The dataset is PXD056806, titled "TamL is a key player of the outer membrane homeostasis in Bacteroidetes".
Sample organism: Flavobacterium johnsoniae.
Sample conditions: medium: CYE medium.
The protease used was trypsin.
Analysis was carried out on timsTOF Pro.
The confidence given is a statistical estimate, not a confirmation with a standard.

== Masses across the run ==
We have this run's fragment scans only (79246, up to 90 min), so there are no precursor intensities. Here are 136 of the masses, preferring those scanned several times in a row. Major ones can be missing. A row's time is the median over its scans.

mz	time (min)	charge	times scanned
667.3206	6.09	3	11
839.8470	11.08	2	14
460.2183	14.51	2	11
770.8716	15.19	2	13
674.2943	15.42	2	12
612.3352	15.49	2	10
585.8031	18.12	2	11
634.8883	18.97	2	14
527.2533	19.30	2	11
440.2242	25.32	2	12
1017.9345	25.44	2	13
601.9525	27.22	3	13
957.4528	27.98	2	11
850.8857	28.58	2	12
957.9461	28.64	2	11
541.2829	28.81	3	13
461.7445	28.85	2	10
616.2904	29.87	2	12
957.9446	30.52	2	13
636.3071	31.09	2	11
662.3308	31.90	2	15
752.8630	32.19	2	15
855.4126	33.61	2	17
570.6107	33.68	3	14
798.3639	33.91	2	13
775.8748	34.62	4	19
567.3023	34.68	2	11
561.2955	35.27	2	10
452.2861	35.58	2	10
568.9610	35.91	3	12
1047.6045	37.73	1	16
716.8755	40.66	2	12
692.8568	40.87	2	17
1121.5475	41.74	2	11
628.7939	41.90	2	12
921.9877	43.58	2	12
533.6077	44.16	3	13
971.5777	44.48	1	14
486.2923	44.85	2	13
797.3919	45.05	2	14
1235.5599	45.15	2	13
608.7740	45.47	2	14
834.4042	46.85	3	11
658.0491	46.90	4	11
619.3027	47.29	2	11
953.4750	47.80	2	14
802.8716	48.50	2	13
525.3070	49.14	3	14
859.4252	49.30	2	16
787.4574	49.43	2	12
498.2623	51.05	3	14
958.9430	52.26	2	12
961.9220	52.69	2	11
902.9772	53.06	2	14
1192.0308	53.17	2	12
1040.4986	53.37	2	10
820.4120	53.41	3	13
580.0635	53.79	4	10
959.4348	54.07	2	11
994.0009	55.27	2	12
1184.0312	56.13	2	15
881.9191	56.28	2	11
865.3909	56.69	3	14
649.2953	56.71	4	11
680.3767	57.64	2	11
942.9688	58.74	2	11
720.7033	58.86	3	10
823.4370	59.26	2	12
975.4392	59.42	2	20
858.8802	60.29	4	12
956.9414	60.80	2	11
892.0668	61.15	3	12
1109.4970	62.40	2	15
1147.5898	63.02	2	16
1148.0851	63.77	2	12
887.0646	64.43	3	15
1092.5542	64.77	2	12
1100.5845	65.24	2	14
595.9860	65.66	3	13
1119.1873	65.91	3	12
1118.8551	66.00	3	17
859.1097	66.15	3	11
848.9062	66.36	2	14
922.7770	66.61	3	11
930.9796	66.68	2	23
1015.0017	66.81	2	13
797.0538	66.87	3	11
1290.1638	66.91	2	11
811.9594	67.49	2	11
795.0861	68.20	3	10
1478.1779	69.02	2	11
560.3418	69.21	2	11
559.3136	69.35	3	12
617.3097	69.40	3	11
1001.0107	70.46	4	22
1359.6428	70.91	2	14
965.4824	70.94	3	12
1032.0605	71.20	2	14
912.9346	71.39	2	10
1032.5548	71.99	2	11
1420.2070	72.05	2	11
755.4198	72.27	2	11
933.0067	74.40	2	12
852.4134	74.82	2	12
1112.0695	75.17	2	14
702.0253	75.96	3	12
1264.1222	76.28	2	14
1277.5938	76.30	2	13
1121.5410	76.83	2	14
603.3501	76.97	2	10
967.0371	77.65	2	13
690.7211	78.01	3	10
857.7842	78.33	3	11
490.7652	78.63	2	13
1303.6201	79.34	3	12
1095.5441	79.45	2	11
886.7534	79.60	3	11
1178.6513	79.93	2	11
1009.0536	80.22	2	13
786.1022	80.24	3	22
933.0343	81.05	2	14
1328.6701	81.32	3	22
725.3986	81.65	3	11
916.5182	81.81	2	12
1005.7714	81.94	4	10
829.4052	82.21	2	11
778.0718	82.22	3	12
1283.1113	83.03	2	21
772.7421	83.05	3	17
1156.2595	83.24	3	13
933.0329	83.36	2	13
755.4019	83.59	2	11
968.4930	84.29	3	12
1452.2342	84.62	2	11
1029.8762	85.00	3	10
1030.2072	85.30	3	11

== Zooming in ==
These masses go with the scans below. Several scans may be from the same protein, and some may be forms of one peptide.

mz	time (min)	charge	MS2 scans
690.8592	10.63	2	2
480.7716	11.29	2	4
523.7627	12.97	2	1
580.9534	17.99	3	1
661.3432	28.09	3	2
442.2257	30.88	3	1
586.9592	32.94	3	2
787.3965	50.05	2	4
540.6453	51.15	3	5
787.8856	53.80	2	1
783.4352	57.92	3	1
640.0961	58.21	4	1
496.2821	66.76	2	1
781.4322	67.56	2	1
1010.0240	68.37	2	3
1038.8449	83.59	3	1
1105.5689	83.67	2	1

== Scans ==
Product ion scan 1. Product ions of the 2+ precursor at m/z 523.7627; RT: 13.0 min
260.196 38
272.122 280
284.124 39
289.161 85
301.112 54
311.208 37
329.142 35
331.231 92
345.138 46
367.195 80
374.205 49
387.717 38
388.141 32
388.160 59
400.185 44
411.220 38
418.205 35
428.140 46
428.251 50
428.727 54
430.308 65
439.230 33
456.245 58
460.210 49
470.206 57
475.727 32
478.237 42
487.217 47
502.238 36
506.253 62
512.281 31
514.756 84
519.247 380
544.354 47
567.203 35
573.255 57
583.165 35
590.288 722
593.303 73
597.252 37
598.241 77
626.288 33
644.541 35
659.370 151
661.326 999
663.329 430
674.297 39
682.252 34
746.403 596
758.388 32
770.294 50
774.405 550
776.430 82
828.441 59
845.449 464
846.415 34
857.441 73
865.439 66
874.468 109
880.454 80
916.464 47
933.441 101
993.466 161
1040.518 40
Interpreted peaks: y2 +LK at 260.196 | y3 +A at 331.231 | y4 +V at 430.308 | y5 +N at 544.354 | y6 +D at 659.370 | y7 +S at 746.403 | y8 +Q at 874.468 | b3 +GDQ at 301.112 | b4 +S at 388.141 | y8-NH3 at 857.441 | y8-H2O^2+ at 428.727 | b8-NH3 at 770.294 | precursor-H2O^2+ at 514.756
Call: GDQSDNVALK (almost certain, 99%)
Likely also present: EAALAATENR [z=2] - b3 at 272.122 | y2 at 289.161 | y3 at 418.205 | b5 at 456.245 | y4 at 519.247 | y5 at 590.288 | y6 at 661.326 | y7 at 774.405 | y8 at 845.449

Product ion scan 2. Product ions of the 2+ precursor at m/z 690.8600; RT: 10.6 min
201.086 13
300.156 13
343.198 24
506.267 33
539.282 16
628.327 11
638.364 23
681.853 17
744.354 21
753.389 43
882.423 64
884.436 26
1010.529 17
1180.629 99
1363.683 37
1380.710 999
Interpreted peaks: y5 at 638.364 | y6 +D at 753.389 | y7 +E at 882.423 | y8 +K at 1010.529 | y10 +GL at 1180.629 | b2 +AE at 201.086 | b6 at 628.327 | precursor-H2O^2+ at 681.853 | precursor at 1380.710
Call: AEGLKEDAYTKR (highly likely, 90%)

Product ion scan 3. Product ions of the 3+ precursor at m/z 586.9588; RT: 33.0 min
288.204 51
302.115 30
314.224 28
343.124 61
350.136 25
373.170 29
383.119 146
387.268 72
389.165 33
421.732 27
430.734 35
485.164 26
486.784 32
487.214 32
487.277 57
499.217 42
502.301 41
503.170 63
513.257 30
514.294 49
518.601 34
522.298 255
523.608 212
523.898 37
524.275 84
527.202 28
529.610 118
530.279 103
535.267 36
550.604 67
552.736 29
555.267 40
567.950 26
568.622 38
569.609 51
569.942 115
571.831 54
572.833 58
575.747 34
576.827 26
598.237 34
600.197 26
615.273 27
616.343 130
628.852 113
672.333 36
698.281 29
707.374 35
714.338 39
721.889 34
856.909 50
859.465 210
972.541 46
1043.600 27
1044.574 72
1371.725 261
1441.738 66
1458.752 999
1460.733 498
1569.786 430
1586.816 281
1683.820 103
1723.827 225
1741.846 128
Relative to scan 1, the neutral mass is about 712.34 Da heavier. Shifted by that mass: that scan's y2 to 972.541 (y8 here), y6 to 1371.725 (y12 here), y7 to 1458.752 (y13 here), y8 to 1586.816 (y14 here).
Interpreted peaks: y2 +IR at 288.204 | y3 +V at 387.268 | y4 +D at 502.301 | y5 +N at 616.343 | y7 +KD at 859.465 | y8 +L at 972.541 | y8^2+ at 486.784 | y9 +A at 1043.600 | y9^2+ at 522.298 | y10^2+ +V at 571.831 | y11^2+ +N at 628.852 | y12 +D at 1371.725 | y13 +S at 1458.752 | y14 +Q at 1586.816 | y14^3+ at 529.610 | y15^3+ +D at 567.950 | b5 at 503.170 | y6-NH3 at 714.338 | y13-NH3 at 1441.738 | y14-NH3 at 1569.786 | y15-H2O at 1683.820 | b5-H2O at 485.164 | b6-NH3 at 600.197 | b7-H2O at 698.281
Call: GDQSDNVALKDNDVIR (almost certain, 99%)

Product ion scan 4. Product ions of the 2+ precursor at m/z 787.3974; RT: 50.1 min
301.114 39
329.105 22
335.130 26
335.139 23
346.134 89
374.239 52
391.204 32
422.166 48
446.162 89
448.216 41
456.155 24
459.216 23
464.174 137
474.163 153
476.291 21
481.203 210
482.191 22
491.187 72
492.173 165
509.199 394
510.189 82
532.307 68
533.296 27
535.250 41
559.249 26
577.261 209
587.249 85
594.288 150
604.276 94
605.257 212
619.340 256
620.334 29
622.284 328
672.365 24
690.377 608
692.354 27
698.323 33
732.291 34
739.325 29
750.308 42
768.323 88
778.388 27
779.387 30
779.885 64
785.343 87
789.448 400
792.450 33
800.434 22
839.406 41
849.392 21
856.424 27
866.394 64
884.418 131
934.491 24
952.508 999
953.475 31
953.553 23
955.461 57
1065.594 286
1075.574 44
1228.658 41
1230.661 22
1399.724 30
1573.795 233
Interpreted peaks: y4 at 374.239 | y6 +GT at 532.307 | y7 +S at 619.340 | y8 +A at 690.377 | y9 +V at 789.448 | y10 +Y at 952.508 | y11 +I at 1065.594 | y11^2+ at 533.296 | y12 +Y at 1228.658 | y14 +GN at 1399.724 | b4 at 346.134 | b5 +Y at 509.199 | b6 +I at 622.284 | b7 +Y at 785.343 | b8 +V at 884.418 | b9 +A at 955.461 | y8-H2O at 672.365 | y10-H2O at 934.491 | b4-NH3 at 329.105 | b5-H2O at 491.187 | b5-NH3 at 492.173 | b6-H2O at 604.276 | b6-NH3 at 605.257 | b7-NH3 at 768.323 | b8-H2O at 866.394 | a5 at 481.203 | a6 at 594.288 | a8 at 856.424 | precursor-H2O^2+ at 778.388 | int(SGNY) at 422.166 | int(GNYI) at 448.216
Call: SSGNYIYVASGTGGLK (almost certain, 99%)

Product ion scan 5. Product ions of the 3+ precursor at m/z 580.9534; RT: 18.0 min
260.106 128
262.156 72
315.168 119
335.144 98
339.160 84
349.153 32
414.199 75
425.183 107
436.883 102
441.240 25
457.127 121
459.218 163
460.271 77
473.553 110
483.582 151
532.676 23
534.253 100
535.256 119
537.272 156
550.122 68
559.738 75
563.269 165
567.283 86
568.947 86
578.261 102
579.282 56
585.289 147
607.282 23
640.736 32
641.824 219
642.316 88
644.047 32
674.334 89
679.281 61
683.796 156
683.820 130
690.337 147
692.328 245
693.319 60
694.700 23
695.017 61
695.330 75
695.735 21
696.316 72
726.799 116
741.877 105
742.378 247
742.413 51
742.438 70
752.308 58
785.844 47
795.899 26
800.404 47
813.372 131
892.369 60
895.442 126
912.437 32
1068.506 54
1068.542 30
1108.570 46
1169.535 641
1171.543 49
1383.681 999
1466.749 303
Interpreted peaks: y9 at 1068.506 | y10 +T at 1169.535 | y11^2+ +I at 641.824 | y12 +T at 1383.681 | y12^2+ at 692.328 | y13^2+ +V at 741.877 | b5 at 459.218 | y12-NH3^2+ at 683.820 | int(NVT) at 315.168
Call: GSNVTITGNYKDTENK (highly likely, 90%)

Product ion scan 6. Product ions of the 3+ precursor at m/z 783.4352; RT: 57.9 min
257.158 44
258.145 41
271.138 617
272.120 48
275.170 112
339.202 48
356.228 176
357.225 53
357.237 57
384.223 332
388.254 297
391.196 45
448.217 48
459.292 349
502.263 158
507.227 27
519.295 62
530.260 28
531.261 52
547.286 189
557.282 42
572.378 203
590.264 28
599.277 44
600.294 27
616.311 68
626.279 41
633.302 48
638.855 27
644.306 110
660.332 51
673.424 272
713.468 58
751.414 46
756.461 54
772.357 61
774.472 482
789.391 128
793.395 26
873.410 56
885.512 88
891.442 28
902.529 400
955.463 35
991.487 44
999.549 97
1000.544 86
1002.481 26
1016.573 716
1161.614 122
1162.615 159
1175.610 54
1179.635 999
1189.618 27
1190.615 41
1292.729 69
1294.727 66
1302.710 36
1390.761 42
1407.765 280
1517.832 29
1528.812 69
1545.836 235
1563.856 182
Interpreted peaks: y2 +QK at 275.170 | y3 +L at 388.254 | y4 +A at 459.292 | y5 +L at 572.378 | y6 +T at 673.424 | y7 +T at 774.472 | y8 +Q at 902.529 | y9 +N at 1016.573 | y10 +Y at 1179.635 | y11 +I at 1292.729 | y2-NH3 at 258.145 | y7-H2O at 756.461 | y9-NH3 at 999.549 | y10-H2O at 1161.614 | y10-NH3 at 1162.615 | y14-NH3 at 1545.836 | int(GVN) at 271.138 | int(GVNI) at 384.223 | int(NIY) at 391.196 | y9-NH3 13C at 1000.544
Call: VVTLSGTKGVNIYNQTTLALQK (highly likely, 90%)

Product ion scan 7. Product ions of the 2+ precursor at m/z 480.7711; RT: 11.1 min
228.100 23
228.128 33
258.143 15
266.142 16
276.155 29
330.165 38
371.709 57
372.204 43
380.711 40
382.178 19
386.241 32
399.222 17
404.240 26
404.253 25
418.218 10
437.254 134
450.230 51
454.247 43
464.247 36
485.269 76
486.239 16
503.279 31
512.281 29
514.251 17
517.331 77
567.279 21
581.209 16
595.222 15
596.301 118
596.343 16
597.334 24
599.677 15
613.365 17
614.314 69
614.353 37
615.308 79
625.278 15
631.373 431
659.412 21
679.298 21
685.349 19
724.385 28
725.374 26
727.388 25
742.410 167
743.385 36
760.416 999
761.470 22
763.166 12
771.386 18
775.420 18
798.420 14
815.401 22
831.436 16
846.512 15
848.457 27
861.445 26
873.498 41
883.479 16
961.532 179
Interpreted peaks: y6 at 631.373 | y7 +E at 760.416 | y7^2+ at 380.711 | y8 +I at 873.498 | y8^2+ at 437.254 | b3 +SIE at 330.165 | y6-H2O at 613.365 | y6-NH3 at 614.353 | y7-H2O at 742.410 | y7-NH3 at 743.385 | y7-H2O^2+ at 371.709
Call: SIEEGKGIK (about even, 50%)

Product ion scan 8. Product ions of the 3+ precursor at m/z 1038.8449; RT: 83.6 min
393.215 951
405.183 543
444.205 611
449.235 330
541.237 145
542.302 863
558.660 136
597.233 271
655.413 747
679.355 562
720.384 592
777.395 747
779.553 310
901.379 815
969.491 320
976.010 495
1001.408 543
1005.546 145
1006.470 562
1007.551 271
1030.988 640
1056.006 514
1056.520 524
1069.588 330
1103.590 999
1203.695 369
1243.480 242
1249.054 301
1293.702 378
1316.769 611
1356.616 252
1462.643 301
Interpreted peaks: y5 at 449.235 | y8 +GLT at 720.384 | y9 +G at 777.395 | y12 +VQV at 1103.590 | b10 at 1243.480
Call: NPGEYEYFENLTLNDLVVQVGGLTGSASK (about even, 60%)

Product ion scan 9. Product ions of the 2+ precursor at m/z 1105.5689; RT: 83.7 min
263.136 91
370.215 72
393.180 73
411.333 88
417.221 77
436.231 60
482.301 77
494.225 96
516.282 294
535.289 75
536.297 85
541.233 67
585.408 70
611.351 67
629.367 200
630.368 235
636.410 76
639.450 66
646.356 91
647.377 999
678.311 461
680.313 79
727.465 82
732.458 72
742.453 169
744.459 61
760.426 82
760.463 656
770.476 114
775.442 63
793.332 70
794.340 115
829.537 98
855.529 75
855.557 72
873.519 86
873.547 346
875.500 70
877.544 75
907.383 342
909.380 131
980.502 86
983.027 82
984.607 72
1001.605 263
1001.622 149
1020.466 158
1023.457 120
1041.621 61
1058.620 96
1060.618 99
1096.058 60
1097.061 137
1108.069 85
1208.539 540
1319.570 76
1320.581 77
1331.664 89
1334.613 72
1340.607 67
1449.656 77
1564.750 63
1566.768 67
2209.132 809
Interpreted peaks: no ion series assigned
Call: not identified
A peptide near this m/z would explain some peaks: SFISVLILQGMINDPSTDMK [z=2] - y3 at 393.180 | y4 at 494.225 | b6 at 647.377 | y6 at 678.311 | b7 at 760.463 | b8 at 873.547 | y8 at 907.383 | b9 at 1001.605 | y9 at 1020.466 | b10 at 1058.620

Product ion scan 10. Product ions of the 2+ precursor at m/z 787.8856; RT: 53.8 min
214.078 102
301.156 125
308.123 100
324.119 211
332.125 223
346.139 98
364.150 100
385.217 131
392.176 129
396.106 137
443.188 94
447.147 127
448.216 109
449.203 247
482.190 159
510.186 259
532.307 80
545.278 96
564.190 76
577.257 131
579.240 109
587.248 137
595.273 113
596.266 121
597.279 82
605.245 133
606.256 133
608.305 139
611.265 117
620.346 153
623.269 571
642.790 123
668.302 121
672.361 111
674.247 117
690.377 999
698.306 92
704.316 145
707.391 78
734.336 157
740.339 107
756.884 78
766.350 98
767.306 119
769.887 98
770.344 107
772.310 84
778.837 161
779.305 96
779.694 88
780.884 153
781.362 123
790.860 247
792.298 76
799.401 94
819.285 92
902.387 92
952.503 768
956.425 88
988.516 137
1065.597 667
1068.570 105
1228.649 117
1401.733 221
Compared with scan 4, this peptide measures about 0.98 Da heavier. Shared peaks include that scan's y6, y8, y10, y11 and y12. Shifted by that mass: scan 4's b5 to 510.186, b6 to 623.269, b9 to 956.425.
Interpreted peaks: y6 at 532.307 | y8 +AS at 690.377 | y10 +YV at 952.503 | y11 +I at 1065.597 | y12 +Y at 1228.649 | b5 at 510.186 | b6 +I at 623.269 | b9 +YVA at 956.425 | y8-H2O at 672.361 | b6-H2O at 605.245 | a5 at 482.190 | a6 at 595.273 | int(GN[+0.9840]YI) at 449.203
Call: SSGN[+0.9840]YIYVASGTGGLK (more likely than not, 80%)

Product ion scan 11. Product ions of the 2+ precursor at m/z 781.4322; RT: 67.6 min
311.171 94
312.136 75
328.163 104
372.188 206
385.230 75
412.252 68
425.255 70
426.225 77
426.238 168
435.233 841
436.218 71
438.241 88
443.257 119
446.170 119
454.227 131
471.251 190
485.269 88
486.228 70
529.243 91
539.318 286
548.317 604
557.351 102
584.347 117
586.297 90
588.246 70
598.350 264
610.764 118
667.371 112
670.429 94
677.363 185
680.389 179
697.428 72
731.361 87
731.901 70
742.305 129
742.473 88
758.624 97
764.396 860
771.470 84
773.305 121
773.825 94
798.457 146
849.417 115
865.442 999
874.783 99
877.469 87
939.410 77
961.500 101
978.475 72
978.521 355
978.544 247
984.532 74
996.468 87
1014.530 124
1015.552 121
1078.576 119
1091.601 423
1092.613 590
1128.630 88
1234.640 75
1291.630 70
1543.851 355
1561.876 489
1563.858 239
Interpreted peaks: y3 +PYR at 435.233 | y4 +I at 548.317 | y5 +E at 677.363 | y6 +S at 764.396 | y7 +T at 865.442 | y8 +L at 978.521 | y9 +L at 1091.601 | y13^2+ at 731.901 | b4 at 372.188 | b5 +V at 471.251 | b6 +L at 584.347 | b7 +L at 697.428 | b8 +T at 798.457 | b10 +SE at 1014.530 | y8-NH3 at 961.500 | b5-NH3 at 454.227 | b7-NH3 at 680.389 | a5 at 443.257
Call: VTGNVLLTSEIPYR (almost certain, 99%)

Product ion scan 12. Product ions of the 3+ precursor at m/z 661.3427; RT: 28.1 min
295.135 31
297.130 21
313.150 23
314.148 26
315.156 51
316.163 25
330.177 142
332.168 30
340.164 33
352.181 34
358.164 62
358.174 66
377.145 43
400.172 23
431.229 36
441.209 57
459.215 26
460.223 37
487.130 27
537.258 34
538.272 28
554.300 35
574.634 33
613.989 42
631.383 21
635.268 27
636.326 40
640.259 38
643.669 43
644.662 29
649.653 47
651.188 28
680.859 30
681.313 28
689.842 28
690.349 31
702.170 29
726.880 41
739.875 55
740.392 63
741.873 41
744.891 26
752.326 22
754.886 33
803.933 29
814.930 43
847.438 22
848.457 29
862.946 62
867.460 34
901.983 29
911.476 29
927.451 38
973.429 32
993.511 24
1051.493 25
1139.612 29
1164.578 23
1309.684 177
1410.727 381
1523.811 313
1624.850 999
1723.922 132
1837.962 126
Compared with scan 5, this peptide measures about 241.17 Da heavier. Shared peaks include scan 5's b5. Moved by the same mass: scan 5's y9 to 1309.684 (y11 here), y10 to 1410.727 (y12 here), y12 to 1624.850 (y14 here).
Interpreted peaks: y5 at 631.383 | y7 +DT at 847.438 | y11 at 1309.684 | y12 +T at 1410.727 | y13 +I at 1523.811 | y14 +T at 1624.850 | y15 +V at 1723.922 | y16 +N at 1837.962 | b4 at 358.174 | b5 +T at 459.215 | y14-H2O^2+ at 803.933 | b4-H2O at 340.164 | b5-H2O at 441.209 | b6-H2O at 554.300 | a4 at 330.177 | a5 at 431.229
Call: GSNVTITGNYKDTENKLK (highly likely, 90%)

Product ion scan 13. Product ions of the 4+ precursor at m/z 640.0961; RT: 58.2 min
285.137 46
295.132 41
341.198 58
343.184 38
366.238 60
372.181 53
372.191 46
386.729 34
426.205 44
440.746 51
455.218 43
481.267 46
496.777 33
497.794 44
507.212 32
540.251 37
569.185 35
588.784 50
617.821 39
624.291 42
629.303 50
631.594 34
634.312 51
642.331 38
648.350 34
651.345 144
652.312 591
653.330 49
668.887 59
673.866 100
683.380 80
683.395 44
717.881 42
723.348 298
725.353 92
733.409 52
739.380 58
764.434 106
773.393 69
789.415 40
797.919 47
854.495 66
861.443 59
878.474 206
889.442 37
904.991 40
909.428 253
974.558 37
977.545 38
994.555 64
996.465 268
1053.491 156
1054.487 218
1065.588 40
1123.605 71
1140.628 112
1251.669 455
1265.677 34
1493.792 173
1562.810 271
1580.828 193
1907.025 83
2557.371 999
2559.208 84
Interpreted peaks: y5 at 651.345 | y6 +L at 764.434 | y7 +N at 878.474 | y8 +V at 977.545 | y12^2+ at 717.881 | b8 at 994.555 | b8^2+ at 497.794 | b9 +E at 1123.605 | b10 +Q at 1251.669 | b12 +LE at 1493.792 | b13 +S at 1580.828 | b16 +VNL at 1907.025 | y5-NH3 at 634.312 | y7-NH3 at 861.443 | y13-H2O^2+ at 773.393 | b10-NH3^2+ at 617.821 | b11-H2O^2+ at 673.866 | b13-H2O at 1562.810 | precursor at 2557.371
Call: RPIKEEQIEQLESVNLNFDKK (highly likely, 90%)
Likely also present: NLGSWAPMYGGK [z=2] - b6 at 629.303 | y6 at 652.312 | y7 at 723.348 | y8 at 909.428 | y9 at 996.465

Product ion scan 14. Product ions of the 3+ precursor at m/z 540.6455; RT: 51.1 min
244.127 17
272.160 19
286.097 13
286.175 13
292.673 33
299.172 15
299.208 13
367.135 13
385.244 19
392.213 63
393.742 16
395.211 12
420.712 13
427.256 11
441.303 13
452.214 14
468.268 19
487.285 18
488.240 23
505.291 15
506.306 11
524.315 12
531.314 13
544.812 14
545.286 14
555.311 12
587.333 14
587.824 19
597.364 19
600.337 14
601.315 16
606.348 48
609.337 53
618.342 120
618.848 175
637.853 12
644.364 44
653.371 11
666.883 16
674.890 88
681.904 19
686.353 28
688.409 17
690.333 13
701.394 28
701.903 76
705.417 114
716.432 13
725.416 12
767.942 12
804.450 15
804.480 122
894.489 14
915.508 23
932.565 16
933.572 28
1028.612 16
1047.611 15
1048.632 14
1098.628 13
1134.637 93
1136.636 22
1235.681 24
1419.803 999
Interpreted peaks: y4 at 392.213 | y5 +L at 505.291 | y6 +T at 606.348 | y7 +V at 705.417 | y8 +V at 804.480 | y9 +K at 932.565 | y10 +D at 1047.611 | y10^2+ at 524.315 | y11 +S at 1134.637 | y12 +T at 1235.681 | y12^2+ at 618.342 | y13^2+ +L at 674.890 | y14 +A at 1419.803 | b3 +SIA at 272.160 | b4 +L at 385.244 | b9 at 915.508 | y5-H2O at 487.285 | y8-H2O^2+ at 393.742 | y12-H2O^2+ at 609.337 | y14-H2O^2+ at 701.394 | y14-NH3^2+ at 701.903 | b6-H2O at 555.311 | int(DK) at 244.127 | int(ALT) at 286.175 | y12^2+ 13C at 618.848
Call: SIALTSDKVVTLSGTK (almost certain, 99%)

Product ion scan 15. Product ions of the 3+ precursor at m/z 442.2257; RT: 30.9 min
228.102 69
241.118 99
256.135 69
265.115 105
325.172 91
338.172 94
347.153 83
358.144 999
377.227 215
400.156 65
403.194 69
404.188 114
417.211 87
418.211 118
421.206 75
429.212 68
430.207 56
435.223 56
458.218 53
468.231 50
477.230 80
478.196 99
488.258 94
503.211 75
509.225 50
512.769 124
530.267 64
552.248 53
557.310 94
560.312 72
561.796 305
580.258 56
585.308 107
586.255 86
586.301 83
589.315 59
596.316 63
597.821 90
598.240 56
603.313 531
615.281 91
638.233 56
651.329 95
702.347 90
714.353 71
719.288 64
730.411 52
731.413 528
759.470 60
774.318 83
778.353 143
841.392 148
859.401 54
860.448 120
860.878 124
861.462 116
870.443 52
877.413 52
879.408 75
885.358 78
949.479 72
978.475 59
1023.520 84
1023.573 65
Interpreted peaks: y3 +MVK at 377.227 | y5 +PE at 603.313 | y6 +K at 731.413 | y7 +E at 860.448 | y8 +Y at 1023.520 | y9^2+ +V at 561.796 | y4-H2O at 488.258 | y5-H2O at 585.308 | y5-NH3 at 586.301 | int(PEM) at 358.144 | int(YEK) at 421.206
Call: MAVYEKPEMVK (almost certain, 99%)

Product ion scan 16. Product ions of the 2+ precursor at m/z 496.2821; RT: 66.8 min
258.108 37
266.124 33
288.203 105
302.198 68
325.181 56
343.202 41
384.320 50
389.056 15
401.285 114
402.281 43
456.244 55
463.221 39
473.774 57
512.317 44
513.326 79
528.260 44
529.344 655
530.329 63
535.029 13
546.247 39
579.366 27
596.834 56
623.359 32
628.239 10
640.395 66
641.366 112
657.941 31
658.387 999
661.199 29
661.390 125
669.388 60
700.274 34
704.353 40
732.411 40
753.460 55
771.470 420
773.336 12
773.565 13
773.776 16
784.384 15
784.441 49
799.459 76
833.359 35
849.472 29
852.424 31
Interpreted peaks: y2 +LR at 288.203 | y3 +L at 401.285 | y4 +Q at 529.344 | y5 +E at 658.387 | y6 +L at 771.470 | b4 at 463.221 | b6 +QL at 704.353 | y4-NH3 at 512.317 | y5-NH3 at 641.366 | y6-H2O at 753.460 | int(EQ) at 258.108
Call: GYLEQLLR (almost certain, 99%)

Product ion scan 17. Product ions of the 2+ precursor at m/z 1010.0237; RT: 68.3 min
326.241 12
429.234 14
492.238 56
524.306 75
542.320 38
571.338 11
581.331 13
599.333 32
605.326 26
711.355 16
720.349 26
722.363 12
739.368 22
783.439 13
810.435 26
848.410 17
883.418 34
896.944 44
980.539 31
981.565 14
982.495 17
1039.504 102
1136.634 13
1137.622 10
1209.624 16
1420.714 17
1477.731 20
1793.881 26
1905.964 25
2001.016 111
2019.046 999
Interpreted peaks: y5 at 492.238 | y6 +I at 605.326 | y7 +D at 720.349 | y8 +Y at 883.418 | y9 +V at 982.495 | y10 +G at 1039.504 | y12 +GL at 1209.624 | y14 +PN at 1420.714 | y15 +G at 1477.731 | y15^2+ at 739.368 | y18^2+ +VSE at 896.944 | y19 +L at 1905.964 | b3 +LLV at 326.241 | b5 +SE at 542.320 | b6 +G at 599.333 | b8 +PN at 810.435 | b10 +GL at 980.539 | b12 +GV at 1136.634 | b5-H2O at 524.306 | b6-H2O at 581.331 | precursor at 2019.046 | int(LVSE) at 429.234
Call: LLVSEGPNGLGVYDINSGSK (almost certain, 99%)

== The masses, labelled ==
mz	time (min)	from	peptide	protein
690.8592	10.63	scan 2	AEGLKEDAYTKR	Polysaccharide export protein (A5FN31)
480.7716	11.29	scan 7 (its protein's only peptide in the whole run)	SIEEGKGIK (only a guess)	Uncharacterized protein (A0A1J7CM23), if the peptide is right (rests on one peptide)
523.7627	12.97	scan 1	GDQSDNVALK	Polysaccharide export protein (A5FN31)
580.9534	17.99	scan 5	GSNVTITGNYKDTENK	LVIVD repeat protein (A5FFN4)
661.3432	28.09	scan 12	GSNVTITGNYKDTENKLK	LVIVD repeat protein (A5FFN4)
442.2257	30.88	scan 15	MAVYEKPEMVK	Polysaccharide export protein (A5FN31)
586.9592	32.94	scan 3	GDQSDNVALKDNDVIR	Polysaccharide export protein (A5FN31)
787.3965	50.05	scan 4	SSGNYIYVASGTGGLK	LVIVD repeat protein (A5FFN4)
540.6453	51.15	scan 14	SIALTSDKVVTLSGTK	LVIVD repeat protein (A5FFN4)
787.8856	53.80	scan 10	SSGN[+0.9840]YIYVASGTGGLK (uncertain)	LVIVD repeat protein (A5FFN4), if the peptide is right
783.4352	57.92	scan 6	VVTLSGTKGVNIYNQTTLALQK	LVIVD repeat protein (A5FFN4)
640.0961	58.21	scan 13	RPIKEEQIEQLESVNLNFDKK	Polysaccharide export protein (A5FN31)
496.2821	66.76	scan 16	GYLEQLLR	CSN1S1 of Bos taurus, a contaminant
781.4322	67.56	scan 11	VTGNVLLTSEIPYR	Polysaccharide export protein (A5FN31)
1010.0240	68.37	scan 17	LLVSEGPNGLGVYDINSGSK	LVIVD repeat protein (A5FFN4)
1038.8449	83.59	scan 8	NPGEYEYFENLTLNDLVVQVGGLTGSASK (uncertain)	Polysaccharide export protein (A5FN31), if the peptide is right
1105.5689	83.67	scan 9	unassigned	-

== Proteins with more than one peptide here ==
- Scans 1, 2, 3, 11, 13 and 15: 6 peptides of Polysaccharide export protein (Fjoh_0353, A5FN31). These scans cover residues 297-312, 430-441, 582-592, 635-655 and 728-741 of its 830 residues. Scan 8 may belong here too.
- Scans 4, 5, 6, 12, 14 and 17: 6 peptides of LVIVD repeat protein (Fjoh_2960, A5FFN4). These scans cover residues 240-269, 291-310, 370-385 and 523-540 of its 540 residues. Scan 10 may belong here too.